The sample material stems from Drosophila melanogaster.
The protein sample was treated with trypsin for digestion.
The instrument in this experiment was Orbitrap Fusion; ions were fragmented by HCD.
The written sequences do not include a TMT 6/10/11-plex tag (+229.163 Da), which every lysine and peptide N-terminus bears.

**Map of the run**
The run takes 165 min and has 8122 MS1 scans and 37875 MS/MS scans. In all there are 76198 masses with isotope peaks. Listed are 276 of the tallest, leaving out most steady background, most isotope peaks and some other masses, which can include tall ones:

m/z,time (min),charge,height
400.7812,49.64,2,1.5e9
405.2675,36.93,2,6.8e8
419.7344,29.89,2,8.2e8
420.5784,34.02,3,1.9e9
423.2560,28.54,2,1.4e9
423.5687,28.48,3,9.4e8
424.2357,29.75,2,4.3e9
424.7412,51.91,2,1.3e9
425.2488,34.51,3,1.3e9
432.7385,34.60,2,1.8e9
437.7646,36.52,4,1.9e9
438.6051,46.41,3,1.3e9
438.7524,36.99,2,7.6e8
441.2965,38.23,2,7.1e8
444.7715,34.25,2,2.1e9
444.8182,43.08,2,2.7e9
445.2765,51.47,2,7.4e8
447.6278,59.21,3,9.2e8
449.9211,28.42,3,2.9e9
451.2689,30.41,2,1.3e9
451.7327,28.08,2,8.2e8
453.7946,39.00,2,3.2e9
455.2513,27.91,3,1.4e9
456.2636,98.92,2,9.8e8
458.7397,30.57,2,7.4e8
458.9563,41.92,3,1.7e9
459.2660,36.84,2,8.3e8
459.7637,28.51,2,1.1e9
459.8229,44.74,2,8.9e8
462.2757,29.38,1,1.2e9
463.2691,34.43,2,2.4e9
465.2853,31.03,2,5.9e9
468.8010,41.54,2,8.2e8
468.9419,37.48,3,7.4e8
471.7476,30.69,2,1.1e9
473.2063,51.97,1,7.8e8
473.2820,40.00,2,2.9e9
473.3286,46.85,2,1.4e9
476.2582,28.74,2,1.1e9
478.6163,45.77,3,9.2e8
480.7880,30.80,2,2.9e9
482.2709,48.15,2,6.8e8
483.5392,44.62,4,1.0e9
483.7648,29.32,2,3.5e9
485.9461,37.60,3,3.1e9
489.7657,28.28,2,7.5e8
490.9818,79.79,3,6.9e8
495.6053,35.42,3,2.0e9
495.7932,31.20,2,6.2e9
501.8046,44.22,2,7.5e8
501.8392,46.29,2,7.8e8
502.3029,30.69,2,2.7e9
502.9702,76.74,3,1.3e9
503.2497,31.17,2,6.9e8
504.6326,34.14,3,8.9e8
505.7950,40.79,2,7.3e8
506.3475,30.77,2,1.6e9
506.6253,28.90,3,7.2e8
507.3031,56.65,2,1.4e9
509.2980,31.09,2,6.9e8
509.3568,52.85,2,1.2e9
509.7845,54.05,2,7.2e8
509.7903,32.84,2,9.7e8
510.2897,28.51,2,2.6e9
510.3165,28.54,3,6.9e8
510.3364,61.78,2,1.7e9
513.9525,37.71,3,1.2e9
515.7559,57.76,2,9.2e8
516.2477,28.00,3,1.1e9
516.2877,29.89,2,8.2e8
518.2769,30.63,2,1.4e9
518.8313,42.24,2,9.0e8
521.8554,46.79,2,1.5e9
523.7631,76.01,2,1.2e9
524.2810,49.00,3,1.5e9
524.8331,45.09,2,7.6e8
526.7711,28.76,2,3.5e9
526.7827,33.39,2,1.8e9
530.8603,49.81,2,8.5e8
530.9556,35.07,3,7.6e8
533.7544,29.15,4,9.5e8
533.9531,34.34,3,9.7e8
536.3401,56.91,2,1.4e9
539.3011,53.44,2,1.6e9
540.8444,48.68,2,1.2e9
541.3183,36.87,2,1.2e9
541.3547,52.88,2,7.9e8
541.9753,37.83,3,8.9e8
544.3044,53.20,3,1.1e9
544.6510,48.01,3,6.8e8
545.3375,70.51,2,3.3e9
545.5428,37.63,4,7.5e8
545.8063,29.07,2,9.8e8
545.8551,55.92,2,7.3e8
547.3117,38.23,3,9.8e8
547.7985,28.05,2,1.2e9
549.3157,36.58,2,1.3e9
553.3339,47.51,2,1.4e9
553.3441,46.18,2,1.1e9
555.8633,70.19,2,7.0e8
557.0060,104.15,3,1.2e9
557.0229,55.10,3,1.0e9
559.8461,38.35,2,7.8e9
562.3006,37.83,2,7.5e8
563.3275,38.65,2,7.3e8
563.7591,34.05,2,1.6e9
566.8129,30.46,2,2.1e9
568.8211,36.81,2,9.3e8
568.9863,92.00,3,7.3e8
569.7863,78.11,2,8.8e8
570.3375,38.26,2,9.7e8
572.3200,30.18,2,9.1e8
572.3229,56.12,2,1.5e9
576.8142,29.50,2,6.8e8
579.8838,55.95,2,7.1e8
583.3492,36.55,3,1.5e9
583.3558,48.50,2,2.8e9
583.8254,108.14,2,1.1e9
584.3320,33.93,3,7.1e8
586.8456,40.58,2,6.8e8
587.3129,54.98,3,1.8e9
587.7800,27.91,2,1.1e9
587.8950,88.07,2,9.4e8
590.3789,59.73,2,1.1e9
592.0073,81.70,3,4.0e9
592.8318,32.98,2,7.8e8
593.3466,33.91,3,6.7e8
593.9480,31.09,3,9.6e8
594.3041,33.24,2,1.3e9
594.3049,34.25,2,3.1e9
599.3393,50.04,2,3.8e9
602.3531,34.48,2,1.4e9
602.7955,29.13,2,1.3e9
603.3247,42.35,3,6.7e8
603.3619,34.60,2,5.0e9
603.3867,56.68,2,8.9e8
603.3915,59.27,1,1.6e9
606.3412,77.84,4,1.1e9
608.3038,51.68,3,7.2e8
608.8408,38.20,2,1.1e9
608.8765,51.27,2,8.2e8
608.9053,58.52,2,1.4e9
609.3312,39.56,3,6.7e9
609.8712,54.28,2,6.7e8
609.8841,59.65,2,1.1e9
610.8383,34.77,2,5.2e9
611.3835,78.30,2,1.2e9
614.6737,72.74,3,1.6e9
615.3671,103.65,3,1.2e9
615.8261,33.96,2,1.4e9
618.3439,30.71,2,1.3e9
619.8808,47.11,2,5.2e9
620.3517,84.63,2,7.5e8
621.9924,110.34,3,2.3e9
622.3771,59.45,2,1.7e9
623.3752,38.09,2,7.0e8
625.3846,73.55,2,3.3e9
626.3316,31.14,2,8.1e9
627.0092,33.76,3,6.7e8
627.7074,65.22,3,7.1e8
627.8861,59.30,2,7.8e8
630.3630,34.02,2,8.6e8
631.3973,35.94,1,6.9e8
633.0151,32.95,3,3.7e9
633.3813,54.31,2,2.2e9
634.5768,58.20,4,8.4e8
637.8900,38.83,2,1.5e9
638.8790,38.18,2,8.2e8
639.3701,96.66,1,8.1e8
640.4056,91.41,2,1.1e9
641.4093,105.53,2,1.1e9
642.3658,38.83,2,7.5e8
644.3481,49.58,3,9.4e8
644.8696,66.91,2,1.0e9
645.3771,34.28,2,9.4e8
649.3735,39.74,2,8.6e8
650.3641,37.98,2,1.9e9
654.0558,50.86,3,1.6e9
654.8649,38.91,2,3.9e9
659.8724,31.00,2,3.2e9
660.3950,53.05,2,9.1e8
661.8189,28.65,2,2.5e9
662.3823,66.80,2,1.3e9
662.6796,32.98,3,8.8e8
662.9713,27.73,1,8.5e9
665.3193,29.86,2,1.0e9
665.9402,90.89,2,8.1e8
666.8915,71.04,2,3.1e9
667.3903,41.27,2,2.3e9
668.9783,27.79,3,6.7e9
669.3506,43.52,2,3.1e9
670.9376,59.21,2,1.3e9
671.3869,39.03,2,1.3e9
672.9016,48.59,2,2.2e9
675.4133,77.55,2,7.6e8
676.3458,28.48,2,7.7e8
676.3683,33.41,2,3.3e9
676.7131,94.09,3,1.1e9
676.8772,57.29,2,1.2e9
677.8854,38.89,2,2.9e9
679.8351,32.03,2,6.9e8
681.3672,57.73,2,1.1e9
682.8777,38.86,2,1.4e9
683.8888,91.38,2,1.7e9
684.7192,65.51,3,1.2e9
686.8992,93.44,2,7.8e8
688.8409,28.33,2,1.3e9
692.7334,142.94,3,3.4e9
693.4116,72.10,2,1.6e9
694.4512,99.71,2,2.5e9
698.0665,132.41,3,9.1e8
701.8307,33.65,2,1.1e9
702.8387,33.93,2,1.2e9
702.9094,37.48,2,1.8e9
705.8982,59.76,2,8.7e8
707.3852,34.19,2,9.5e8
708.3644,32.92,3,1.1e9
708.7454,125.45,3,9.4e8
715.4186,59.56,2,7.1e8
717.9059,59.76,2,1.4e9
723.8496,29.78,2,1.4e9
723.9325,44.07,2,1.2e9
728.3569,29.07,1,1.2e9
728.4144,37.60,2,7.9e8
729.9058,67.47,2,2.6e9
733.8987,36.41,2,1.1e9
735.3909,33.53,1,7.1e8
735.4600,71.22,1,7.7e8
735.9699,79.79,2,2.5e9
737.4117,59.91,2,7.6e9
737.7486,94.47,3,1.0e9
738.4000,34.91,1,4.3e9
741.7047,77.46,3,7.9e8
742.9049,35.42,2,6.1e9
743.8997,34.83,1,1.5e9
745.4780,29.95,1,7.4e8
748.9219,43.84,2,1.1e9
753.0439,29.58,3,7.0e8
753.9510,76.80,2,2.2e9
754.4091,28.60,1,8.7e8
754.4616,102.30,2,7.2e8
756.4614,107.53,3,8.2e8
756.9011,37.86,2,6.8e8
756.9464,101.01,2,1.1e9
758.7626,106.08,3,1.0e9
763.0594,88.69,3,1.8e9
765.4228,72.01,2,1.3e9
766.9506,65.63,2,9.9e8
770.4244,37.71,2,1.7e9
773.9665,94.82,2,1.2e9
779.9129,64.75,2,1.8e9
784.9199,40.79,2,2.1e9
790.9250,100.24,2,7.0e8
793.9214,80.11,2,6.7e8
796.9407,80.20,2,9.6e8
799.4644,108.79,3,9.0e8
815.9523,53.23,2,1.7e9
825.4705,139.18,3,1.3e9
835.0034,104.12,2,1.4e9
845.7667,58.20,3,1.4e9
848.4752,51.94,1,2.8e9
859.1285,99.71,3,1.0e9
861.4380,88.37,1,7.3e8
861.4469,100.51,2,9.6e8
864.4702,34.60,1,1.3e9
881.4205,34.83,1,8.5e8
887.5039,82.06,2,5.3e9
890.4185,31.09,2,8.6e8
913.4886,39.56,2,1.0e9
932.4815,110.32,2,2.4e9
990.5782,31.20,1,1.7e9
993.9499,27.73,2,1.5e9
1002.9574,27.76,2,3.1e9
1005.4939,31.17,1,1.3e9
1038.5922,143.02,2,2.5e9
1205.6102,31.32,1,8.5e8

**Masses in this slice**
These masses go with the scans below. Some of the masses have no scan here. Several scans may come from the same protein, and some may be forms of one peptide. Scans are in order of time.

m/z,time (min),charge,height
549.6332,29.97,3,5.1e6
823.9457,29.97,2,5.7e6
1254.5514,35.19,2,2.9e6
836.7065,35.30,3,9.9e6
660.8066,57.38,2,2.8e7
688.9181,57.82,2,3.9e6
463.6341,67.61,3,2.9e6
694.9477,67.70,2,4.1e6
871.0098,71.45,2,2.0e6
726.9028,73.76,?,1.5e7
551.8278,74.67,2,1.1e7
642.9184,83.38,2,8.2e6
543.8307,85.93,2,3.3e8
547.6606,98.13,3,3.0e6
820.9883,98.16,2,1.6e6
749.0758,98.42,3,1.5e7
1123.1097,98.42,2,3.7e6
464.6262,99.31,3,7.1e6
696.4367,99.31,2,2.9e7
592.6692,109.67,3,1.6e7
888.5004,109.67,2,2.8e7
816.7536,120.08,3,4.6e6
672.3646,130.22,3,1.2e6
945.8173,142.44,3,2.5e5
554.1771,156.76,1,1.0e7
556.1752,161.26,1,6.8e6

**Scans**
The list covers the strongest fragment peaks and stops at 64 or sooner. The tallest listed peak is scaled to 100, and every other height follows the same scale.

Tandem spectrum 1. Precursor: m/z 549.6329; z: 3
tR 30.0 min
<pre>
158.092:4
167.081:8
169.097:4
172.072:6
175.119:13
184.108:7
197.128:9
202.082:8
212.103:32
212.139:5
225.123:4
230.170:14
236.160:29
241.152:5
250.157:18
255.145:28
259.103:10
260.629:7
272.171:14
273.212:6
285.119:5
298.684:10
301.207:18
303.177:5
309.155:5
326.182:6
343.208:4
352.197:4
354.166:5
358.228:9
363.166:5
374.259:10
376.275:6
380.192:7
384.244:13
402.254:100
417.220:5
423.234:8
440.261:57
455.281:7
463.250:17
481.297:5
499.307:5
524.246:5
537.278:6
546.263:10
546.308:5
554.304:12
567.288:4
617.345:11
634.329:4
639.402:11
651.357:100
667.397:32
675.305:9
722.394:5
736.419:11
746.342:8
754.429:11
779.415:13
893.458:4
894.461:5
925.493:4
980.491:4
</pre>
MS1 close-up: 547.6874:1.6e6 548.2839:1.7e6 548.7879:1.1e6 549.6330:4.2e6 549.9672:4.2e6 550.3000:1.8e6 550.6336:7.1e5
Top hit: ATPPASNGAPNPAPR
Match probability: 99%
Marked peaks: y(1) at 175.119, y(2) at 272.171, y(3) at 343.208, y(4) at 440.261, y(5) at 554.304, y(6) at 651.357, y(6)^2 at 326.182, y(7) at 722.394, y(8) at 779.415, y(9) at 893.458, y(10) at 980.491, b(1) at 301.207, b(2) at 402.254, b(3) at 499.307, b(5) at 667.397, b(6) at 754.429, b(8) at 925.493, y(1)-NH3 at 158.092, y(2)-NH3 at 255.145, y(4)-NH3 at 423.234, y(5)-NH3 at 537.278, y(6)-NH3 at 634.329, b(2)-H2O at 384.244, b(3)-H2O at 481.297, b(6)-H2O at 736.419, a(1) at 273.212, a(2) at 374.259, a(5) at 639.402, PA internal at 169.097, NG internal at 172.072, PN-CO internal at 184.108, SN internal at 202.082, PN internal at 212.103, SNG internal at 259.103, PNP internal at 309.155, APNP internal at 380.192, PPASNG internal at 524.246, intact tag at 230.170, y(9) isotope at 894.461

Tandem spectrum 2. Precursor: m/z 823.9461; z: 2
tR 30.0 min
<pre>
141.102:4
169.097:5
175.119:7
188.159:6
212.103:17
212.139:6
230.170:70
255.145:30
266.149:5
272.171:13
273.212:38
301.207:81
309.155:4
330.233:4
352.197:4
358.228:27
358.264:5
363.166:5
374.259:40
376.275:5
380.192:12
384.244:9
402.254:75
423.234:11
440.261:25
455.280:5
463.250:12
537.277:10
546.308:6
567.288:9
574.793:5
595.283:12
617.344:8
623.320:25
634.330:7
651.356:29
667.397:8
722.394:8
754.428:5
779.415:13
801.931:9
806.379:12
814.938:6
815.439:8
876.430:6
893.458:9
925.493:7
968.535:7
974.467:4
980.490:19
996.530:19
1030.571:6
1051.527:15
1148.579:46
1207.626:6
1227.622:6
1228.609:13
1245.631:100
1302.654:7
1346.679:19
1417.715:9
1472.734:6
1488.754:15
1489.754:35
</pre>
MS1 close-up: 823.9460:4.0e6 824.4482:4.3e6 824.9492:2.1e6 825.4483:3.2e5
Same neutral mass as scan 1, in a different charge state and at about the same time. Shared peaks include that scan's y(1), y(2), y(4), y(6), y(7), y(8), y(9) and y(10).
Top hit: ATPPASNGAPNPAPR
Match probability: 99%
Marked peaks: y(1) at 175.119, y(2) at 272.171, y(4) at 440.261, y(6) at 651.356, y(7) at 722.394, y(8) at 779.415, y(9) at 893.458, y(10) at 980.490, y(11) at 1051.527, y(12) at 1148.579, y(12)^2 at 574.793, y(13) at 1245.631, y(13)^2 at 623.320, y(14) at 1346.679, b(1) at 301.207, b(2) at 402.254, b(5) at 667.397, b(6) at 754.428, b(8) at 925.493, b(9) at 996.530, b(11) at 1207.626, y(2)-NH3 at 255.145, y(4)-NH3 at 423.234, y(5)-NH3 at 537.277, y(6)-NH3 at 634.330, y(9)-NH3 at 876.430, y(13)-H2O at 1227.622, y(13)-NH3 at 1228.609, b(2)-H2O at 384.244, a(1) at 273.212, a(2) at 374.259, a(9) at 968.535, precursor-H2O^2 at 814.938, PA-CO internal at 141.102, PA internal at 169.097, PN internal at 212.103, PPA internal at 266.149, PNP internal at 309.155, APNP internal at 380.192, intact tag at 230.170, precursor-H2O^2 isotope at 815.439

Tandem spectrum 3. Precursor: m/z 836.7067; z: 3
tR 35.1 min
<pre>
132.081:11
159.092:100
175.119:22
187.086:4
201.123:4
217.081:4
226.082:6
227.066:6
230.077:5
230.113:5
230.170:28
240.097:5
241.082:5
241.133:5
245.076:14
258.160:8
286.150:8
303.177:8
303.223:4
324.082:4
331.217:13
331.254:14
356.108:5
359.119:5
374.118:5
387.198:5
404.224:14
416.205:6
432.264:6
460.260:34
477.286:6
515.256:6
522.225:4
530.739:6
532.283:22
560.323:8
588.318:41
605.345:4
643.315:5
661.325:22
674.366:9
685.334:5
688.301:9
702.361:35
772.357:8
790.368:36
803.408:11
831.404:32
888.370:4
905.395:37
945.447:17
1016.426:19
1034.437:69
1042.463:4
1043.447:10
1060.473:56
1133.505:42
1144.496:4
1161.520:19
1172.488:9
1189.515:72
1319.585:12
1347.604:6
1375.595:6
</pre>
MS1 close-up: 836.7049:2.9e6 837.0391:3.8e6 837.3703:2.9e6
Top hit: TEQNENDEWVEDEEQTQR
Match probability: 99%
Marked peaks: y(1) at 175.119, y(2) at 303.177, y(3) at 404.224, y(4) at 532.283, y(5) at 661.325, y(6) at 790.368, y(7) at 905.395, y(8) at 1034.437, y(9) at 1133.505, y(10) at 1319.585, b(1) at 331.217, b(2) at 460.260, b(3) at 588.318, b(4) at 702.361, b(5) at 831.404, b(6) at 945.447, b(7) at 1060.473, b(8) at 1189.515, b(9) at 1375.595, y(2)-NH3 at 286.150, y(3)-NH3 at 387.198, y(4)-NH3 at 515.256, y(5)-H2O at 643.315, y(6)-H2O at 772.357, y(7)-NH3 at 888.370, y(8)-H2O at 1016.426, b(4)-NH3 at 685.334, b(7)-H2O at 1042.463, b(7)-NH3 at 1043.447, b(8)-NH3 at 1172.488, a(1) at 303.223, a(2) at 432.264, a(3) at 560.323, a(4) at 674.366, a(5) at 803.408, a(8) at 1161.520, a(9) at 1347.604, DE-CO internal at 217.081, DE-H2O internal at 227.066, ND internal at 230.077, QT internal at 230.113, DE internal at 245.076, EDE-H2O internal at 356.108, END internal at 359.119, EDE internal at 374.118, immonium W at 159.092, intact tag at 230.170

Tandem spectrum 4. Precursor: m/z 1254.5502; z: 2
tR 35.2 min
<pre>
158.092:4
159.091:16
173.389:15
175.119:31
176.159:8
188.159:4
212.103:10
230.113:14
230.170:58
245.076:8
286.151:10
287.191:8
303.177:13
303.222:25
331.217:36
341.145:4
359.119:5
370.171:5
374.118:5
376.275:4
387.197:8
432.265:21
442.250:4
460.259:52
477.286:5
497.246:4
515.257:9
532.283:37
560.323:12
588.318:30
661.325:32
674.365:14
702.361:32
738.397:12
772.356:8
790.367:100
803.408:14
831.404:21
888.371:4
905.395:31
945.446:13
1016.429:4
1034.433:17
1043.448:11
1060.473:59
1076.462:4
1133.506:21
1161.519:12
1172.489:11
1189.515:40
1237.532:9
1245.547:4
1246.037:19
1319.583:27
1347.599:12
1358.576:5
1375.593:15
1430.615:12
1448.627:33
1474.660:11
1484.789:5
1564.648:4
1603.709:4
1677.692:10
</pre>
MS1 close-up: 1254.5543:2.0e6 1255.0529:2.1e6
The same neutral mass as scan 3, at another charge and at about the same time. The peaks in common include that scan's y(2), y(4), y(5), y(6), y(7), y(8), y(9) and y(10).
Top hit: TEQNENDEWVEDEEQTQR
Match probability: 99%
Marked peaks: y(1) at 175.119, y(2) at 303.177, y(4) at 532.283, y(5) at 661.325, y(6) at 790.367, y(7) at 905.395, y(8) at 1034.433, y(9) at 1133.506, y(10) at 1319.583, y(11) at 1448.627, y(13) at 1677.692, b(1) at 331.217, b(2) at 460.259, b(3) at 588.318, b(4) at 702.361, b(5) at 831.404, b(6) at 945.446, b(7) at 1060.473, b(8) at 1189.515, b(9) at 1375.593, b(10) at 1474.660, b(11) at 1603.709, y(1)-NH3 at 158.092, y(2)-NH3 at 286.151, y(3)-NH3 at 387.197, y(4)-NH3 at 515.257, y(6)-H2O at 772.356, y(7)-NH3 at 888.371, y(8)-H2O at 1016.429, y(11)-H2O at 1430.615, b(2)-H2O at 442.250, b(7)-NH3 at 1043.448, b(8)-NH3 at 1172.489, b(9)-NH3 at 1358.576, a(1) at 303.222, a(2) at 432.265, a(3) at 560.323, a(4) at 674.365, a(5) at 803.408, a(8) at 1161.519, a(9) at 1347.599, precursor-H2O^2 at 1245.547, precursor-NH3^2 at 1246.037, QT-H2O internal at 212.103, QT internal at 230.113, DE internal at 245.076, END internal at 359.119, EDE internal at 374.118, immonium W at 159.091, intact tag at 230.170

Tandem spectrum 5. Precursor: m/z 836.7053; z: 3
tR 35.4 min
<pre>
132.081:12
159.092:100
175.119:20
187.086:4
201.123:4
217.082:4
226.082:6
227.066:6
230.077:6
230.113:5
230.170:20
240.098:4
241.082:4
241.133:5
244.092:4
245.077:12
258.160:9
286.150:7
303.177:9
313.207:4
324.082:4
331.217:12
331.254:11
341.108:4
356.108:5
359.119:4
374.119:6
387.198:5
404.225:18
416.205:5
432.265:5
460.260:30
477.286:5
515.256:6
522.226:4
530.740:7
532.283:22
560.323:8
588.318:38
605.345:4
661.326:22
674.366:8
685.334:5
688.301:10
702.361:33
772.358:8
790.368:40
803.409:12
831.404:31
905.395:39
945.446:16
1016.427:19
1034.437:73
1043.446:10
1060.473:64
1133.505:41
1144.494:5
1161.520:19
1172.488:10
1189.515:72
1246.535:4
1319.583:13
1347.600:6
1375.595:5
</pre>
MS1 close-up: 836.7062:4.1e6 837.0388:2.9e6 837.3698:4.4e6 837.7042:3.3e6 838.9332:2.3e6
Same precursor as scan 3 and at about the same time. Recurring here: scan 3's y(3), y(4), y(5), y(6), y(7), y(8), y(9) and y(10).
Top hit: TEQNENDEWVEDEEQTQR
Match probability: 99%
Marked peaks: y(1) at 175.119, y(2) at 303.177, y(3) at 404.225, y(4) at 532.283, y(5) at 661.326, y(6) at 790.368, y(7) at 905.395, y(8) at 1034.437, y(9) at 1133.505, y(10) at 1319.583, b(1) at 331.217, b(2) at 460.260, b(3) at 588.318, b(4) at 702.361, b(5) at 831.404, b(6) at 945.446, b(7) at 1060.473, b(8) at 1189.515, b(9) at 1375.595, y(2)-NH3 at 286.150, y(3)-NH3 at 387.198, y(4)-NH3 at 515.256, y(6)-H2O at 772.358, y(8)-H2O at 1016.427, b(4)-NH3 at 685.334, b(7)-NH3 at 1043.446, b(8)-NH3 at 1172.488, a(2) at 432.265, a(3) at 560.323, a(4) at 674.366, a(5) at 803.409, a(8) at 1161.520, a(9) at 1347.600, DE-CO internal at 217.082, NE-H2O internal at 226.082, DE-H2O internal at 227.066, ND internal at 230.077, QT internal at 230.113, NE internal at 244.092, DE internal at 245.077, END-H2O internal at 341.108, EDE-H2O internal at 356.108, END internal at 359.119, EDE internal at 374.119, immonium W at 159.092, intact tag at 230.170

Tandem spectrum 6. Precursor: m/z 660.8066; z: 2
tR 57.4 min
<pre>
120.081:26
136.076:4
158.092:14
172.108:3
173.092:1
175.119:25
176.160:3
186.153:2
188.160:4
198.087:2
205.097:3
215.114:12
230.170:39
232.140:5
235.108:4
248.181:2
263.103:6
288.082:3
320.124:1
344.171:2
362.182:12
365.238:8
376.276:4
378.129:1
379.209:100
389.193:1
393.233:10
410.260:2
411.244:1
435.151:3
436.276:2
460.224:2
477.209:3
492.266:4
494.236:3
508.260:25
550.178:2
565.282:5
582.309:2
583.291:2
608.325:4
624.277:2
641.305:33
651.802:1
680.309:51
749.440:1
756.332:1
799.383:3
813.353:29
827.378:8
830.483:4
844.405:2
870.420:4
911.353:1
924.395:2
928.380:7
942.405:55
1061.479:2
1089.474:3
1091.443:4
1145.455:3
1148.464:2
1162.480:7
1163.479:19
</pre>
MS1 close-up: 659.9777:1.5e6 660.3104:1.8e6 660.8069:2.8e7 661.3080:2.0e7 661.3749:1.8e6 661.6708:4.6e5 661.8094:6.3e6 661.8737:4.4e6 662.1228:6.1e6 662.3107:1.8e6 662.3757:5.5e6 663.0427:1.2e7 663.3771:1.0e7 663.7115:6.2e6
Top hit: YDGDFDFGR
Match probability: 99%
Marked peaks: y(1) at 175.119, y(2) at 232.140, y(3) at 379.209, y(4) at 494.236, y(5) at 641.305, y(6) at 756.332, y(7) at 813.353, y(8) at 928.380, b(1) at 393.233, b(2) at 508.260, b(3) at 565.282, b(4) at 680.309, b(5) at 827.378, b(6) at 942.405, b(7) at 1089.474, y(1)-NH3 at 158.092, y(2)-NH3 at 215.114, y(3)-NH3 at 362.182, y(4)-NH3 at 477.209, y(5)-NH3 at 624.277, y(8)-NH3 at 911.353, b(6)-H2O at 924.395, a(1) at 365.238, a(5) at 799.383, a(7) at 1061.479, precursor-H2O^2 at 651.802, FG internal at 205.097, DF-CO internal at 235.108, DF internal at 263.103, DGD internal at 288.082, GDF internal at 320.124, DFD internal at 378.129, DGDF internal at 435.151, immonium F at 120.081, immonium Y at 136.076, intact tag at 230.170

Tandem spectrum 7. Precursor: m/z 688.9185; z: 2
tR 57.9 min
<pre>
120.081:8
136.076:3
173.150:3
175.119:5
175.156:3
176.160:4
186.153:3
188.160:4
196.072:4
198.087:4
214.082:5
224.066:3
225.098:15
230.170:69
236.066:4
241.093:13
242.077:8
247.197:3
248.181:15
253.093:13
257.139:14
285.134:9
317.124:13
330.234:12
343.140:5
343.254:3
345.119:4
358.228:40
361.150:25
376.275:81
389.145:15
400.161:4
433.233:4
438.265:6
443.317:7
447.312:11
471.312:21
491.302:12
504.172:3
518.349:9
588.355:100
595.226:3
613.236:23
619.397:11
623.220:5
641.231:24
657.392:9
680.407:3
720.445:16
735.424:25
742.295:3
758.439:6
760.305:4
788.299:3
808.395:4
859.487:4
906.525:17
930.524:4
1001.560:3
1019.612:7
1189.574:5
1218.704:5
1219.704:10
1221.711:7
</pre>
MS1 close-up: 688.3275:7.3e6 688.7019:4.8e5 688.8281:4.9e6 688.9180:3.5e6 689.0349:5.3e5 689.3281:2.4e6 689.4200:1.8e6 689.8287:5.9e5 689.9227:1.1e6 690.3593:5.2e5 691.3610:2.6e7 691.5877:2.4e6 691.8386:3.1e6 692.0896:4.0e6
Top hit: QIWTTAAK
Match probability: 99%
Marked peaks: y(1) at 376.275, y(2) at 447.312, y(3) at 518.349, y(4) at 619.397, y(5) at 720.445, y(6) at 906.525, y(7) at 1019.612, b(1) at 358.228, b(2) at 471.312, b(3) at 657.392, b(4) at 758.439, b(5) at 859.487, b(6) at 930.524, b(7) at 1001.560, a(1) at 330.234, a(2) at 443.317, precursor-NH3^2 at 680.407, intact tag at 230.170

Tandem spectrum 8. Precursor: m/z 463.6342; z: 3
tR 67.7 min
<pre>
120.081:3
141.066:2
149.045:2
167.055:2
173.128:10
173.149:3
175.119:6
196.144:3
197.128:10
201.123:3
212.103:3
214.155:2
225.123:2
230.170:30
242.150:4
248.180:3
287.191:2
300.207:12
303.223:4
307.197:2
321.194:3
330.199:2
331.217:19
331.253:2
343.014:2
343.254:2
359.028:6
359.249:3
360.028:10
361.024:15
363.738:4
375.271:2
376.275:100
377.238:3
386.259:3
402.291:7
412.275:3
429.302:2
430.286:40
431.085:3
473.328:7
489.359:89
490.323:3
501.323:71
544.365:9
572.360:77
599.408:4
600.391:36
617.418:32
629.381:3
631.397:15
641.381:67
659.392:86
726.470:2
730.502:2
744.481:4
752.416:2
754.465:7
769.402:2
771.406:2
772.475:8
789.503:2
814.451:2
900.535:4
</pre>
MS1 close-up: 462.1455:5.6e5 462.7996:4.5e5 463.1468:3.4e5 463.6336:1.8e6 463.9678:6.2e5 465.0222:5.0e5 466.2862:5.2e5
Top hit: TVAASLQLK
Match probability: 99%
Marked peaks: y(1) at 376.275, y(2) at 489.359, y(3) at 617.418, y(4) at 730.502, b(1) at 331.217, b(2) at 430.286, b(3) at 501.323, b(4) at 572.360, b(5) at 659.392, b(6) at 772.475, b(7) at 900.535, y(1)-NH3 at 359.249, y(3)-H2O at 599.408, y(3)-NH3 at 600.391, b(2)-H2O at 412.275, b(5)-H2O at 641.381, b(6)-H2O at 754.465, a(1) at 303.223, a(2) at 402.291, a(3) at 473.328, a(4) at 544.365, a(5) at 631.397, a(6) at 744.481, SL-CO internal at 173.128, SL internal at 201.123, LQ-CO internal at 214.155, LQ internal at 242.150, intact tag at 230.170

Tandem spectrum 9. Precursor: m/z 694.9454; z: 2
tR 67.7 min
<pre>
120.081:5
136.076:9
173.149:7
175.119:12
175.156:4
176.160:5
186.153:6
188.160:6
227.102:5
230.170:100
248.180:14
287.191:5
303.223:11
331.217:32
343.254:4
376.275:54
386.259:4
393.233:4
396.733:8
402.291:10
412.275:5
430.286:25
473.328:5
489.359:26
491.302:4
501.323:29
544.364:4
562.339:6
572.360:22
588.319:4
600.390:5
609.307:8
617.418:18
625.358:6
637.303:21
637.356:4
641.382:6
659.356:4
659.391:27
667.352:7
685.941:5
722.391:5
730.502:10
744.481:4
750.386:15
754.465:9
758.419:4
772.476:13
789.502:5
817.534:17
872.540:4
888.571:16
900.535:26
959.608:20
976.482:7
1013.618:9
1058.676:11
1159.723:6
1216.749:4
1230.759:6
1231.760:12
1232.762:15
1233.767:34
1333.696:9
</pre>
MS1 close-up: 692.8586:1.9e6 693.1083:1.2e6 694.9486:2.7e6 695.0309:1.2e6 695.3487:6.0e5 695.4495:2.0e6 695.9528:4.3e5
The same neutral mass as scan 8, in a different charge state and at about the same time. Recurring here: that scan's b(4), b(5), b(6), b(7), y(1), y(2), y(3) and y(4).
Top hit: TVAASLQLK
Match probability: 99%
Marked peaks: y(1) at 376.275, y(2) at 489.359, y(3) at 617.418, y(4) at 730.502, y(5) at 817.534, y(6) at 888.571, y(7) at 959.608, y(8) at 1058.676, b(1) at 331.217, b(2) at 430.286, b(3) at 501.323, b(4) at 572.360, b(5) at 659.391, b(6) at 772.476, b(7) at 900.535, b(8) at 1013.618, y(3)-NH3 at 600.390, b(2)-H2O at 412.275, b(5)-H2O at 641.382, b(6)-H2O at 754.465, a(1) at 303.223, a(2) at 402.291, a(3) at 473.328, a(4) at 544.364, a(6) at 744.481, a(7) at 872.540, precursor-H2O^2 at 685.941, intact tag at 230.170

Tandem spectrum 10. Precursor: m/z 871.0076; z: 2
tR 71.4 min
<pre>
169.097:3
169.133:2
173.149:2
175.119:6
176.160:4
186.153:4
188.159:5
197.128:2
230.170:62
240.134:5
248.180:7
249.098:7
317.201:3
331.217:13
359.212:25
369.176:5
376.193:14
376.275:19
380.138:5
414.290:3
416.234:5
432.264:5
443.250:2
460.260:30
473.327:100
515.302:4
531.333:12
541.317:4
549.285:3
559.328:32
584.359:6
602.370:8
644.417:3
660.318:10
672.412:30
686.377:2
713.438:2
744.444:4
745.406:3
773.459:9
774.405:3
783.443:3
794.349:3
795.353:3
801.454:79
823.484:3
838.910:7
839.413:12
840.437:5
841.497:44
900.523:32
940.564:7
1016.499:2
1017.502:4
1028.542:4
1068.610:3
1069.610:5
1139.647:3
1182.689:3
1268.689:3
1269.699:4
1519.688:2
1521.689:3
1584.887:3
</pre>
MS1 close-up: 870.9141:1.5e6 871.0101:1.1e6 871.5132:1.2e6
Top hit: ETVLEVPAAEPK
Match probability: 99%
Marked peaks: y(1) at 376.275, y(2) at 473.327, y(3) at 602.370, y(5) at 744.444, y(6) at 841.497, y(7) at 940.564, y(8) at 1069.610, y(9) at 1182.689, b(1) at 359.212, b(2) at 460.260, b(3) at 559.328, b(4) at 672.412, b(5) at 801.454, b(6) at 900.523, b(8) at 1068.610, b(9) at 1139.647, b(10) at 1268.689, y(3)-H2O at 584.359, y(6)-H2O at 823.484, b(3)-H2O at 541.317, b(5)-H2O at 783.443, a(1) at 331.217, a(2) at 432.264, a(3) at 531.333, a(4) at 644.417, a(5) at 773.459, PA internal at 169.097, VP-CO internal at 169.133, VP internal at 197.128, PAA internal at 240.134, PAAE internal at 369.176, TVLE internal at 443.250, intact tag at 230.170, b(10) isotope at 1269.699

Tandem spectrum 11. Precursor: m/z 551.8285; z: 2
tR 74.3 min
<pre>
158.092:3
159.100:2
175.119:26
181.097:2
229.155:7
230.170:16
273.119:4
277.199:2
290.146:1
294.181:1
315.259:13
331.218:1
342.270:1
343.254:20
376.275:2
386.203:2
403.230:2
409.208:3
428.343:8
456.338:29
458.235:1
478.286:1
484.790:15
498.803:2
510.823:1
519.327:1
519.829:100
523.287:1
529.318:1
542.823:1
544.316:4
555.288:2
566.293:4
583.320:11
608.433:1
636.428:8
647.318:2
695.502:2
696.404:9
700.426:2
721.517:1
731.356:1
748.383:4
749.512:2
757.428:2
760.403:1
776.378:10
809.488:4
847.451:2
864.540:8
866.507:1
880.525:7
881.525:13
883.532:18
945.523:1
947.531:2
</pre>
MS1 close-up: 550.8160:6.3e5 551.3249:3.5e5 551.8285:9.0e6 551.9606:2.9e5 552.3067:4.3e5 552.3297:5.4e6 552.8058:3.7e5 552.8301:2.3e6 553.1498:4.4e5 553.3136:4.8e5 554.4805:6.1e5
Top hit: IIPM(ox)LDR
Match probability: 50%
Competing matches: LIPM(ox)LDR (prob. 50%)
The I/L forms fit the peaks equally well.
Marked peaks, taking the likeliest candidate: y(1) at 175.119, y(2) at 290.146, y(3) at 403.230, y(5) at 647.318, y(6) at 760.403, b(1) at 343.254, b(2) at 456.338, b(4) at 700.426, y(1)-NH3 at 158.092, y(2)-NH3 at 273.119, y(3)-NH3 at 386.203, y(5)-CH4SO at 583.320, y(6)-CH4SO at 696.404, b(4)-CH4SO at 636.428, b(5)-CH4SO at 749.512, b(6)-CH4SO at 864.540, a(1) at 315.259, a(2) at 428.343, precursor-CH4SO^2 at 519.829, precursor-H2O^2 at 542.823, intact tag at 230.170

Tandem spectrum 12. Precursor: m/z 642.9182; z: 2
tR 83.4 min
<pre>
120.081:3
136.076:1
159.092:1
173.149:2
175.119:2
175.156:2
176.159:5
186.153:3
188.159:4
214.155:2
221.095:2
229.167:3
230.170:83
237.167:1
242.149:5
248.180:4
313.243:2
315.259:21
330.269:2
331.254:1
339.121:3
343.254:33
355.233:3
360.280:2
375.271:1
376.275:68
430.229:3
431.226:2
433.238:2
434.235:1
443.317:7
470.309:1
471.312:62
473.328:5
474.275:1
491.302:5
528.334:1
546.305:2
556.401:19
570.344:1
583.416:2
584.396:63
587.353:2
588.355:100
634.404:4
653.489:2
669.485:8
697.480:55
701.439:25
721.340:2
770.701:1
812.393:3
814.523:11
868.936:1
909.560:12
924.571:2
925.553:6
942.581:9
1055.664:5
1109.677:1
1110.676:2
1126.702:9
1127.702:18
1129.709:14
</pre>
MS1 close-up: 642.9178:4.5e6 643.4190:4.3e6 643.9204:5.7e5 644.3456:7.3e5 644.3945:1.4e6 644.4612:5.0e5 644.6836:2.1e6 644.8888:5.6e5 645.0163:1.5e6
Top hit: LQLLPDK
Match probability: 99%
Marked peaks: y(1) at 376.275, y(2) at 491.302, y(3) at 588.355, y(4) at 701.439, y(5) at 814.523, y(6) at 942.581, b(1) at 343.254, b(2) at 471.312, b(3) at 584.396, b(4) at 697.480, b(6) at 909.560, y(2)-NH3 at 474.275, y(3)-H2O at 570.344, y(6)-H2O at 924.571, y(6)-NH3 at 925.553, a(1) at 315.259, a(2) at 443.317, a(3) at 556.401, a(4) at 669.485, precursor-NH3^2 at 634.404, QL-CO internal at 214.155, QL internal at 242.149, QLL internal at 355.233, intact tag at 230.170

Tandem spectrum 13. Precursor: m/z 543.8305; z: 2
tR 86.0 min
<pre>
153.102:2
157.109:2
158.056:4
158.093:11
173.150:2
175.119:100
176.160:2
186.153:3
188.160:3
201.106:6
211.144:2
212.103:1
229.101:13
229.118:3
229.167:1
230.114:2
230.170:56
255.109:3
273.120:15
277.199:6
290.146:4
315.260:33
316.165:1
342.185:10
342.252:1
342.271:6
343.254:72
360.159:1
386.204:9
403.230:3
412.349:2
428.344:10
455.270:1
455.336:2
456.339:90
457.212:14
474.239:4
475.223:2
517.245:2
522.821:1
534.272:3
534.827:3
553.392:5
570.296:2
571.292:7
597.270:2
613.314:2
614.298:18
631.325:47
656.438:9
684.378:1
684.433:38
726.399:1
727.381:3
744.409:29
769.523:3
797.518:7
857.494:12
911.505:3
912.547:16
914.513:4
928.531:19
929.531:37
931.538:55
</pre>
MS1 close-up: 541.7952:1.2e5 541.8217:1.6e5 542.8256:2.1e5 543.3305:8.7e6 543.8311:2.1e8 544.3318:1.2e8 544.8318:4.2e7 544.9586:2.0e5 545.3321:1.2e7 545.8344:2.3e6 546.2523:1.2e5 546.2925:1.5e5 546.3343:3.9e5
Top hit: IIPMLDR
Match probability: 50%
Competing matches: LIPMLDR (prob. 50%)
The I/L forms fit the peaks equally well.
Marked peaks, taking the likeliest candidate: y(1) at 175.119, y(2) at 290.146, y(3) at 403.230, y(4) at 534.272, y(5) at 631.325, y(5)^2 at 316.165, y(6) at 744.409, b(1) at 343.254, b(2) at 456.339, b(3) at 553.392, b(4) at 684.433, b(5) at 797.518, b(6) at 912.547, y(1)-H2O at 157.109, y(1)-NH3 at 158.093, y(2)-NH3 at 273.120, y(3)-NH3 at 386.204, y(4)-NH3 at 517.245, y(5)-H2O at 613.314, y(5)-NH3 at 614.298, y(6)-H2O at 726.399, y(6)-NH3 at 727.381, a(1) at 315.260, a(2) at 428.344, a(4) at 656.438, a(5) at 769.523, precursor-H2O^2 at 534.827, PM-CO internal at 201.106, IP internal at 211.144, PM internal at 229.101, LD internal at 229.118, IPM internal at 342.185, MLD internal at 360.159, IPML internal at 455.270, PMLD internal at 457.212, intact tag at 230.170

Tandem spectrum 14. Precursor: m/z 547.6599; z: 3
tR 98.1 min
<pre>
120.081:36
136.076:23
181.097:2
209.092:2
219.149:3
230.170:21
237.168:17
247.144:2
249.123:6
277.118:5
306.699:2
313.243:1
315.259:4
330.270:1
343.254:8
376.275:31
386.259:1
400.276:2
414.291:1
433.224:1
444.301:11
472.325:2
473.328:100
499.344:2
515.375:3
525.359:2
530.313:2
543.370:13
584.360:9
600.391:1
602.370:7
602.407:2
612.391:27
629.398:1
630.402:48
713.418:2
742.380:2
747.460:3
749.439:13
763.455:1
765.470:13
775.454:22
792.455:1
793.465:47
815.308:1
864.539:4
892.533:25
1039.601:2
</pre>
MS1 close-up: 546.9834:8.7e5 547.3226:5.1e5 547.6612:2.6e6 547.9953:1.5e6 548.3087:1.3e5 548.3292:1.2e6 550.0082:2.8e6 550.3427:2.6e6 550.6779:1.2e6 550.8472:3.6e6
Top hit: ITVSYVFEPK
Match probability: 99%
Marked peaks: y(1) at 376.275, y(2) at 473.328, y(2)^2 at 237.168, y(3) at 602.370, y(4) at 749.439, b(1) at 343.254, b(2) at 444.301, b(3) at 543.370, b(4) at 630.402, b(5) at 793.465, b(6) at 892.533, b(7) at 1039.601, y(3)-H2O at 584.360, b(3)-H2O at 525.359, b(4)-H2O at 612.391, b(5)-H2O at 775.454, a(1) at 315.259, a(3) at 515.375, a(4) at 602.407, a(5) at 765.470, a(6) at 864.539, VF-CO internal at 219.149, VF internal at 247.144, FE-CO internal at 249.123, FE internal at 277.118, immonium F at 120.081, immonium Y at 136.076, intact tag at 230.170

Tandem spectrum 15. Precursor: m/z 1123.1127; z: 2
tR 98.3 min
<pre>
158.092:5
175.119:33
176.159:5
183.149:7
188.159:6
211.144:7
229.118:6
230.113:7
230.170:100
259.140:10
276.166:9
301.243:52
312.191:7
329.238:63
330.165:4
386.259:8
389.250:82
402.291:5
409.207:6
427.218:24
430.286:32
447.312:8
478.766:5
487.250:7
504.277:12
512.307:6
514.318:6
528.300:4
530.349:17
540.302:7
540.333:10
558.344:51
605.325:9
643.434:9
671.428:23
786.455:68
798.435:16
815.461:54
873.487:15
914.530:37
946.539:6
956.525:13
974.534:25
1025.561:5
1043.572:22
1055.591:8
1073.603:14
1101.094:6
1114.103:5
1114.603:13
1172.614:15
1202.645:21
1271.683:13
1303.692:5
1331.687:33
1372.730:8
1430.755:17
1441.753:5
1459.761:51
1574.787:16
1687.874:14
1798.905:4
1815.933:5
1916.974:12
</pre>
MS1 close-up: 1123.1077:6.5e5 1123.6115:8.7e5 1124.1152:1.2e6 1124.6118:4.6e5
Top hit: VTQLDSTVEEVPLTDITR
Match probability: 99%
Marked peaks: y(1) at 175.119, y(2) at 276.166, y(3) at 389.250, y(4) at 504.277, y(5) at 605.325, y(7) at 815.461, y(8) at 914.530, y(9) at 1043.572, y(10) at 1172.614, y(11) at 1271.683, y(12) at 1372.730, y(13) at 1459.761, y(14) at 1574.787, y(15) at 1687.874, y(16) at 1815.933, y(17) at 1916.974, b(1) at 329.238, b(2) at 430.286, b(3) at 558.344, b(4) at 671.428, b(5) at 786.455, b(6) at 873.487, b(7) at 974.534, b(8) at 1073.603, b(9) at 1202.645, b(10) at 1331.687, b(11) at 1430.755, y(1)-NH3 at 158.092, y(2)-NH3 at 259.140, y(4)-NH3 at 487.250, y(7)-NH3 at 798.435, y(9)-H2O at 1025.561, y(13)-H2O at 1441.753, y(16)-NH3 at 1798.905, b(3)-H2O at 540.333, b(7)-H2O at 956.525, b(8)-H2O at 1055.591, a(1) at 301.243, a(2) at 402.291, a(3) at 530.349, a(4) at 643.434, a(7) at 946.539, a(10) at 1303.692, precursor-H2O^2 at 1114.103, precursor-NH3^2 at 1114.603, PL-CO internal at 183.149, PL internal at 211.144, LD internal at 229.118, TQ internal at 230.113, PLT internal at 312.191, TVE internal at 330.165, PLTD internal at 427.218, PLTDI internal at 540.302, intact tag at 230.170

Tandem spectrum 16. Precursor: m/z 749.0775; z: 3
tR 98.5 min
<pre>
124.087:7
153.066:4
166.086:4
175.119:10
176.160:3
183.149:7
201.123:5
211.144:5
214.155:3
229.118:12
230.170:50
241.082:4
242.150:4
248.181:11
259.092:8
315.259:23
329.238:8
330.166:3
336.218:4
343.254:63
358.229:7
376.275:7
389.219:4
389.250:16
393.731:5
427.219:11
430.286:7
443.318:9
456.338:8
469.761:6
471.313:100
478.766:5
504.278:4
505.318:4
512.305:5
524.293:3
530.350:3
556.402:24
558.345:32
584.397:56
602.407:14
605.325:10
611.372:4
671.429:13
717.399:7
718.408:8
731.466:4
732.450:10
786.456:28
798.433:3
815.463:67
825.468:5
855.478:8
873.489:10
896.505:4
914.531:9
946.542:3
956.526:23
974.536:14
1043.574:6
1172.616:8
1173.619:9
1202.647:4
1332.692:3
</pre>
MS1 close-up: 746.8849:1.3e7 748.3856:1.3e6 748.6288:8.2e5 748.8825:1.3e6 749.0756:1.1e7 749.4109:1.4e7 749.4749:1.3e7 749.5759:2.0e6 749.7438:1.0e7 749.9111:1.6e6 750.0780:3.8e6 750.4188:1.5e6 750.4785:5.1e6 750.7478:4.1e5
Same neutral mass as scan 15, in a different charge state and at about the same time. The peaks in common include that scan's y(1), y(3), y(4), y(5), y(7), y(8), y(9) and y(10).
Top hit: VTQLDSTVEEVPLTDITR
Match probability: 99%
Marked peaks: y(1) at 175.119, y(3) at 389.250, y(4) at 504.278, y(5) at 605.325, y(6) at 718.408, y(7) at 815.463, y(8) at 914.531, y(9) at 1043.574, y(10) at 1172.616, b(1) at 329.238, b(2) at 430.286, b(3) at 558.345, b(4) at 671.429, b(5) at 786.456, b(6) at 873.489, b(7) at 974.536, b(9) at 1202.647, y(7)-NH3 at 798.433, b(6)-H2O at 855.478, b(7)-H2O at 956.526, a(3) at 530.350, a(7) at 946.542, TVE internal at 330.166, PLTD internal at 427.219, intact tag at 230.170, y(10) isotope at 1173.619

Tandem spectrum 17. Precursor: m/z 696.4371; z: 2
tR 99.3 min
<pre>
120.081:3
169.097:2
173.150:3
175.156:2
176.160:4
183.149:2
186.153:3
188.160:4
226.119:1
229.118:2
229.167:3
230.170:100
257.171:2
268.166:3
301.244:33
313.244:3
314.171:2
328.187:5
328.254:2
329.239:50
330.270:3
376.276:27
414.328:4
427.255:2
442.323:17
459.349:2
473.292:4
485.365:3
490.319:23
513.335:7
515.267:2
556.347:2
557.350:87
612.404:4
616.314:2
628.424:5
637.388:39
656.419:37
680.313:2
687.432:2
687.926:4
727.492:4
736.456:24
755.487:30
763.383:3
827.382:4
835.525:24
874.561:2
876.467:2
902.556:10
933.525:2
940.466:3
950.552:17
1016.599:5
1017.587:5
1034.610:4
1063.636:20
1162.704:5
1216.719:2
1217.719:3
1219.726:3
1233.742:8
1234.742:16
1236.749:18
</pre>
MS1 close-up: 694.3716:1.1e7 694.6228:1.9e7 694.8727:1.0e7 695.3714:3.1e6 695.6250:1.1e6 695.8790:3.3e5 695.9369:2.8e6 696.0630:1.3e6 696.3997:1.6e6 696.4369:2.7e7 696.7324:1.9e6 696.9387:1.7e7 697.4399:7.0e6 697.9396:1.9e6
Top hit: VIDVVFNK
Match probability: 99%
Marked peaks: y(1) at 376.276, y(2) at 490.319, y(3) at 637.388, y(4) at 736.456, y(5) at 835.525, y(6) at 950.552, y(7) at 1063.636, b(1) at 329.239, b(2) at 442.323, b(3) at 557.350, b(4) at 656.419, b(5) at 755.487, b(6) at 902.556, b(7) at 1016.599, y(2)-NH3 at 473.292, y(6)-NH3 at 933.525, a(1) at 301.244, a(2) at 414.328, a(4) at 628.424, a(5) at 727.492, a(6) at 874.561, precursor-H2O^2 at 687.432, precursor-NH3^2 at 687.926, ID internal at 229.118, DVV internal at 314.171, IDV internal at 328.187, IDVV internal at 427.255, immonium F at 120.081, intact tag at 230.170
Probable second peptide in the scan: SM(ox)DTFLPLGPAVVHK, charge 3, m/z 696.06; its peaks: y(2) at 513.335, y(3) at 612.404, b(4) at 680.313, b(5) at 827.382, b(6) at 940.466

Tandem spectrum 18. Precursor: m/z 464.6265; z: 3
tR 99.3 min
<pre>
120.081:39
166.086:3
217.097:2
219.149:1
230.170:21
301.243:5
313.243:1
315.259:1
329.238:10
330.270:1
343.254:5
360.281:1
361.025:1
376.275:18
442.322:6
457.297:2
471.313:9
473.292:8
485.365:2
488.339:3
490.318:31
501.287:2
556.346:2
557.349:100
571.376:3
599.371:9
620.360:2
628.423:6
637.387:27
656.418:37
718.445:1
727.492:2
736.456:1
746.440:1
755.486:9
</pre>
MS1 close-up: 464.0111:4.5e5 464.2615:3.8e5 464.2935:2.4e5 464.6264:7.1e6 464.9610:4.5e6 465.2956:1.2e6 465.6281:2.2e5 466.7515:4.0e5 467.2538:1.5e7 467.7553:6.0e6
The same neutral mass as scan 17, at another charge and at about the same time. The peaks in common include scan 17's b(2), b(3), b(4), b(5), y(1), y(2), y(3) and y(4).
Top hit: VIDVVFNK
Match probability: 99%
Marked peaks: y(1) at 376.275, y(2) at 490.318, y(3) at 637.387, y(4) at 736.456, b(1) at 329.238, b(2) at 442.322, b(3) at 557.349, b(4) at 656.418, b(5) at 755.486, y(2)-NH3 at 473.292, y(3)-NH3 at 620.360, y(4)-H2O at 718.445, a(1) at 301.243, a(4) at 628.423, a(5) at 727.492, immonium F at 120.081, intact tag at 230.170

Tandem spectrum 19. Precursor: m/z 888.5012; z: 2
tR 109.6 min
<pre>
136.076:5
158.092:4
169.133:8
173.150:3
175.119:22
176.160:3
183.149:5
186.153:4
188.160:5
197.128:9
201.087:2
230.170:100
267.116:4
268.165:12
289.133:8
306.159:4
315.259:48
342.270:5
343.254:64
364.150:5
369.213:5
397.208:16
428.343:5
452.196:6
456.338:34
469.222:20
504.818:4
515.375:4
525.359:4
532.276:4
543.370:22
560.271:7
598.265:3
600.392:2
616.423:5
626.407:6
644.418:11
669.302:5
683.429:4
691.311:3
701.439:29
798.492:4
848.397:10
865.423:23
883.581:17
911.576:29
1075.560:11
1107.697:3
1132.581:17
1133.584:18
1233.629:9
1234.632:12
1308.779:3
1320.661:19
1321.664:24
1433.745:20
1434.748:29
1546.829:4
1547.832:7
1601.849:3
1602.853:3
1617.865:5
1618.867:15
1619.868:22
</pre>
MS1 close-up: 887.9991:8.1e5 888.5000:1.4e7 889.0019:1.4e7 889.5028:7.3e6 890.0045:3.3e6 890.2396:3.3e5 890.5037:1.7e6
Top hit: ILSTGPIPVAEYMR
Match probability: 99%
Marked peaks: y(1) at 175.119, y(2) at 306.159, y(3) at 469.222, y(4) at 598.265, y(5) at 669.302, y(7) at 865.423, y(9) at 1075.560, y(10) at 1132.581, y(11) at 1233.629, y(12) at 1320.661, y(13) at 1433.745, b(1) at 343.254, b(2) at 456.338, b(3) at 543.370, b(4) at 644.418, b(5) at 701.439, b(6) at 798.492, b(7) at 911.576, b(9) at 1107.697, y(1)-NH3 at 158.092, y(2)-NH3 at 289.133, y(3)-NH3 at 452.196, y(7)-NH3 at 848.397, b(3)-H2O at 525.359, b(4)-H2O at 626.407, b(5)-H2O at 683.429, a(1) at 315.259, a(2) at 428.343, a(3) at 515.375, a(4) at 616.423, a(7) at 883.581, PV-CO internal at 169.133, PV internal at 197.128, AE internal at 201.087, GPI internal at 268.165, AEY internal at 364.150, TGPI internal at 369.213, PVAE internal at 397.208, PVAEY internal at 560.271, PVAEYM internal at 691.311, immonium Y at 136.076, intact tag at 230.170, y(10) isotope at 1133.584, y(11) isotope at 1234.632, y(12) isotope at 1321.664, y(13) isotope at 1434.748

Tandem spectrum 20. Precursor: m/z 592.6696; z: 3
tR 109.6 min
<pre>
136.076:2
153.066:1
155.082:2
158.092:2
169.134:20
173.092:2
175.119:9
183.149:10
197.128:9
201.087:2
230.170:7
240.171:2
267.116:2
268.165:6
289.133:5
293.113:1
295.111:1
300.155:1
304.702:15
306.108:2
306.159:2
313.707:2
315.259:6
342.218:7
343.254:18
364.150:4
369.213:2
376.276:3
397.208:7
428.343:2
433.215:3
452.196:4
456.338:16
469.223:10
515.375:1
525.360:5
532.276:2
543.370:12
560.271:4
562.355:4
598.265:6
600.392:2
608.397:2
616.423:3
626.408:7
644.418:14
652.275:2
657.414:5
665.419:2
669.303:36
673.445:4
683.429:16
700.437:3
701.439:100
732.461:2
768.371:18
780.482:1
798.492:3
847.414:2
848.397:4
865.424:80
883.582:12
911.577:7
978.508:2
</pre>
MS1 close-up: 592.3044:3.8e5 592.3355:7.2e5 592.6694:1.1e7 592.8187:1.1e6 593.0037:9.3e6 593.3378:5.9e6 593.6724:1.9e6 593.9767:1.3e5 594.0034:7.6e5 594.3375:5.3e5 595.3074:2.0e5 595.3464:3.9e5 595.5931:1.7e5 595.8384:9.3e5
The same neutral mass as scan 19, at another charge and at about the same time. Shared peaks include that scan's b(6), b(7), y(1), y(2), y(3), y(4), y(5) and y(7).
Top hit: ILSTGPIPVAEYMR
Match probability: 99%
Marked peaks: y(1) at 175.119, y(2) at 306.159, y(3) at 469.223, y(4) at 598.265, y(5) at 669.303, y(6) at 768.371, y(7) at 865.424, y(7)^2 at 433.215, y(8) at 978.508, b(1) at 343.254, b(2) at 456.338, b(3) at 543.370, b(4) at 644.418, b(5) at 701.439, b(6) at 798.492, b(7) at 911.577, y(1)-NH3 at 158.092, y(2)-NH3 at 289.133, y(3)-NH3 at 452.196, y(5)-NH3 at 652.275, y(7)-H2O at 847.414, y(7)-NH3 at 848.397, b(3)-H2O at 525.360, b(4)-H2O at 626.408, b(5)-H2O at 683.429, b(6)-H2O at 780.482, a(1) at 315.259, a(2) at 428.343, a(3) at 515.375, a(4) at 616.423, a(5) at 673.445, a(7) at 883.582, GP internal at 155.082, PV-CO internal at 169.134, AE-CO internal at 173.092, PV internal at 197.128, AE internal at 201.087, YM-CO internal at 267.116, GPI internal at 268.165, EY internal at 293.113, YM internal at 295.111, VAE internal at 300.155, AEY internal at 364.150, TGPI internal at 369.213, PVAE internal at 397.208, PVAEY internal at 560.271, immonium Y at 136.076, intact tag at 230.170

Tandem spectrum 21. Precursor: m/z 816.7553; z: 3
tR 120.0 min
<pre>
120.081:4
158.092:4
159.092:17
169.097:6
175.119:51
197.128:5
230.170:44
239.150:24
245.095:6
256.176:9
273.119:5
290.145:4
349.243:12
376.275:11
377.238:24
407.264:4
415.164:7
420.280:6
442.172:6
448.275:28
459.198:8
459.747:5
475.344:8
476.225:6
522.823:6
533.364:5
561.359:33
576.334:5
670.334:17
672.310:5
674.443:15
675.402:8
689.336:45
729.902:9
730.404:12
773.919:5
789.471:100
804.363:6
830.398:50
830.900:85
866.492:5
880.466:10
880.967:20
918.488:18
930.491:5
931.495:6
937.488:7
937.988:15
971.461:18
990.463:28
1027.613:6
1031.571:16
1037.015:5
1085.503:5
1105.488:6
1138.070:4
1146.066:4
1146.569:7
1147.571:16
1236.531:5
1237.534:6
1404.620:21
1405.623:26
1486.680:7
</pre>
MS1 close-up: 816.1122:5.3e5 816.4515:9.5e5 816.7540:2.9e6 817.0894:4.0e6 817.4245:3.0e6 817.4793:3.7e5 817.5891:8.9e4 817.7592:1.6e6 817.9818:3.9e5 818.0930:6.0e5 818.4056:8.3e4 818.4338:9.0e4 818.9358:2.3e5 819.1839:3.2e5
Top hit: FALLDVRPAMDSVDNVWDR
Match probability: 99%
Marked peaks: y(1) at 175.119, y(2) at 290.145, y(3) at 476.225, y(5) at 689.336, y(6) at 804.363, y(8) at 990.463, y(9) at 1105.488, y(10) at 1236.531, y(12) at 1404.620, y(14)^2 at 830.398, b(1) at 377.238, b(2) at 448.275, b(3) at 561.359, b(4) at 674.443, b(5) at 789.471, b(7)^2 at 522.823, b(11)^2 at 729.902, b(14)^2 at 880.466, b(15)^2 at 937.488, y(1)-NH3 at 158.092, y(2)-NH3 at 273.119, y(3)-NH3 at 459.198, y(5)-NH3 at 672.310, b(7)-NH3 at 1027.613, a(1) at 349.243, a(2) at 420.280, a(3) at 533.364, PA internal at 169.097, VR internal at 256.176, PAMD internal at 415.164, immonium F at 120.081, immonium W at 159.092, intact tag at 230.170, b(11)^2 isotope at 730.404, y(14)^2 isotope at 830.900, b(14)^2 isotope at 880.967, b(15)^2 isotope at 937.988, y(10) isotope at 1237.534, y(12) isotope at 1405.623

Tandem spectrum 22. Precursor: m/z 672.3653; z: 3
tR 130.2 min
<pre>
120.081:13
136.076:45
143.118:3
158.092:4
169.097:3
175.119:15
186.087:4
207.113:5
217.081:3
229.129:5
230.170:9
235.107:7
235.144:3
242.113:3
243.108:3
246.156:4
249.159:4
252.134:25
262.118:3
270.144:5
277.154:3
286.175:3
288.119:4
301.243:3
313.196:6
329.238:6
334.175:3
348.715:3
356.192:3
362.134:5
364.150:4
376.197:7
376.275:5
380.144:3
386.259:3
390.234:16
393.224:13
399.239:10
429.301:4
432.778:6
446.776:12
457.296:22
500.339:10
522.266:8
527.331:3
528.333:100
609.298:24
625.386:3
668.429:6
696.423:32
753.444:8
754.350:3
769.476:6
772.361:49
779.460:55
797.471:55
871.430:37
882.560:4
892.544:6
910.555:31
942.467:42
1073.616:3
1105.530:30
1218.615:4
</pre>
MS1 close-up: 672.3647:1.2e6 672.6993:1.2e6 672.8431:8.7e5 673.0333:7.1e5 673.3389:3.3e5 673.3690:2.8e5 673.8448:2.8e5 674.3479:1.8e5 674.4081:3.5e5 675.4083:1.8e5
Top hit: VGAAPATLYAVYSEFAR
Match probability: 99%
Marked peaks: y(1) at 175.119, y(2) at 246.156, y(3) at 393.224, y(4) at 522.266, y(5) at 609.298, y(6) at 772.361, y(7) at 871.430, y(8) at 942.467, y(9) at 1105.530, y(10) at 1218.615, b(1) at 329.238, b(2) at 386.259, b(3) at 457.296, b(4) at 528.333, b(5) at 625.386, b(6) at 696.423, b(7) at 797.471, b(8) at 910.555, b(9) at 1073.616, y(1)-NH3 at 158.092, y(2)-NH3 at 229.129, y(3)-NH3 at 376.197, y(6)-H2O at 754.350, b(7)-H2O at 779.460, b(8)-H2O at 892.544, a(1) at 301.243, a(3) at 429.301, a(4) at 500.339, a(6) at 668.429, a(7) at 769.476, a(8) at 882.560, AP internal at 169.097, YA-CO internal at 207.113, SE internal at 217.081, YA internal at 235.107, LY-CO internal at 249.159, PAT-H2O internal at 252.134, PAT internal at 270.144, LY internal at 277.154, ATL internal at 286.175, YAV internal at 334.175, YSE-H2O internal at 362.134, SEF internal at 364.150, YSE internal at 380.144, immonium F at 120.081, immonium Y at 136.076, intact tag at 230.170

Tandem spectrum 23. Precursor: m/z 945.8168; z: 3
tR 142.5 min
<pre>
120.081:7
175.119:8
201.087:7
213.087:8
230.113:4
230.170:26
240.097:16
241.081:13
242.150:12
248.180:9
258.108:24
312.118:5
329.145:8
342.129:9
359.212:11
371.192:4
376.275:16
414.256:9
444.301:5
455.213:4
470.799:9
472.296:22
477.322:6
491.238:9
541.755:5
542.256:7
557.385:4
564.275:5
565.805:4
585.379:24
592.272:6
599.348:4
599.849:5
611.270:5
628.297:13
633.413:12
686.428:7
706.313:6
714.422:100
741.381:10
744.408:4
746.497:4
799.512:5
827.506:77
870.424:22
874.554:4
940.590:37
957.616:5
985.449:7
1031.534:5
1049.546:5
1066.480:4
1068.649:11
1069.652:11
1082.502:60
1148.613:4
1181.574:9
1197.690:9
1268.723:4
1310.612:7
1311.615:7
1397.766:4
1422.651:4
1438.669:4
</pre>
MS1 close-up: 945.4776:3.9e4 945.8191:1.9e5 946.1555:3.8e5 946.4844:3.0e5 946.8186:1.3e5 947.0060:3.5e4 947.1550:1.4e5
Top hit: ELIEILQEAEQEVPDELHNMAR
Match probability: 99%
Marked peaks: y(1) at 175.119, y(4) at 491.238, y(5) at 628.297, y(6) at 741.381, y(6)^2 at 371.192, y(7) at 870.424, y(8) at 985.449, y(9) at 1082.502, y(9)^2 at 541.755, y(10) at 1181.574, y(11) at 1310.612, y(12) at 1438.669, b(1) at 359.212, b(2) at 472.296, b(3) at 585.379, b(4) at 714.422, b(5) at 827.506, b(6) at 940.590, b(7) at 1068.649, b(8) at 1197.690, b(9) at 1268.723, b(10) at 1397.766, y(5)-NH3 at 611.270, a(2) at 444.301, a(3) at 557.385, a(4) at 686.428, a(5) at 799.512, EA internal at 201.087, PD internal at 213.087, QE-CO internal at 230.113, QE-H2O internal at 240.097, LQ internal at 242.150, QE internal at 258.108, QEA internal at 329.145, PDE internal at 342.129, PDEL internal at 455.213, PDELH internal at 592.272, PDELHN internal at 706.313, intact tag at 230.170, b(7) isotope at 1069.652, y(11) isotope at 1311.615

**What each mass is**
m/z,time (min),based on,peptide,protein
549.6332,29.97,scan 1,ATPPASNGAPNPAPR,su(r)
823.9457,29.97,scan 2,ATPPASNGAPNPAPR,su(r)
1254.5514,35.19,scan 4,TEQNENDEWVEDEEQTQR,su(r)
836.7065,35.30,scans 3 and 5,TEQNENDEWVEDEEQTQR,su(r)
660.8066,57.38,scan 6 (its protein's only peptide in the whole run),YDGDFDFGR,Coq8 (rests on one peptide)
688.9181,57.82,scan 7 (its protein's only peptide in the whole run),QIWTTAAK,Prp6 (rests on one peptide)
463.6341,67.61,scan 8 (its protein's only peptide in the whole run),TVAASLQLK,mRpL50 (rests on one peptide)
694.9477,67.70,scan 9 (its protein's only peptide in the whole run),TVAASLQLK,mRpL50 (rests on one peptide)
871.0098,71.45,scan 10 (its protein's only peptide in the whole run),ETVLEVPAAEPK,LD45254p (Q9V9U3) (rests on one peptide)
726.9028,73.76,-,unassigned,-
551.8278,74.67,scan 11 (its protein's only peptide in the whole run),IIPM(ox)LDR (I or L uncertain),Fancd2 (rests on one peptide)
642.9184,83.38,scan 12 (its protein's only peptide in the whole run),LQLLPDK,Syt4 (rests on one peptide)
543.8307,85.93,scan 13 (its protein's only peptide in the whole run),IIPMLDR (I or L uncertain),Fancd2 (rests on one peptide)
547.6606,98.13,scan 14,ITVSYVFEPK,RNA helicase (Q7K4L8)
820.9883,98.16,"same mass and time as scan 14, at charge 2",ITVSYVFEPK,RNA helicase (Q7K4L8)
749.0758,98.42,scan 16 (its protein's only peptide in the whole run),VTQLDSTVEEVPLTDITR,SCAR (rests on one peptide)
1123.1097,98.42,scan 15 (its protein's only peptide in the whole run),VTQLDSTVEEVPLTDITR,SCAR (rests on one peptide)
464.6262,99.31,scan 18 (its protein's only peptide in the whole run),VIDVVFNK,EG:171D11.2 (rests on one peptide)
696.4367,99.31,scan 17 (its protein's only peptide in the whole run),VIDVVFNK,EG:171D11.2 (rests on one peptide)
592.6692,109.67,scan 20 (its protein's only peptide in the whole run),ILSTGPIPVAEYMR,CG17726 (rests on one peptide)
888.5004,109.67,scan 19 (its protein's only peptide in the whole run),ILSTGPIPVAEYMR,CG17726 (rests on one peptide)
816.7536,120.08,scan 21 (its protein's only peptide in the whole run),FALLDVRPAMDSVDNVWDR,Cchl (rests on one peptide)
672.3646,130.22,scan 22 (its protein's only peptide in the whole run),VGAAPATLYAVYSEFAR,Not1 (rests on one peptide)
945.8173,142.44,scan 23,ELIEILQEAEQEVPDELHNMAR,RNA helicase (Q7K4L8)
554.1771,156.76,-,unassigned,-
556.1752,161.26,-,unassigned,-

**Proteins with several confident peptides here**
- Scans 1, 2, 3, 4 and 5: 2 peptides of Dihydropyrimidine dehydrogenase [NADP(+)] (su(r), Q4TWT4). These scans cover residues 410-427 and 906-920 of its 1031 residues.
- Scans 14 and 23: 2 peptides of RNA helicase (Dmel\CG7878, Q7K4L8). These scans cover residues 260-269 and 643-664 of its 703 residues.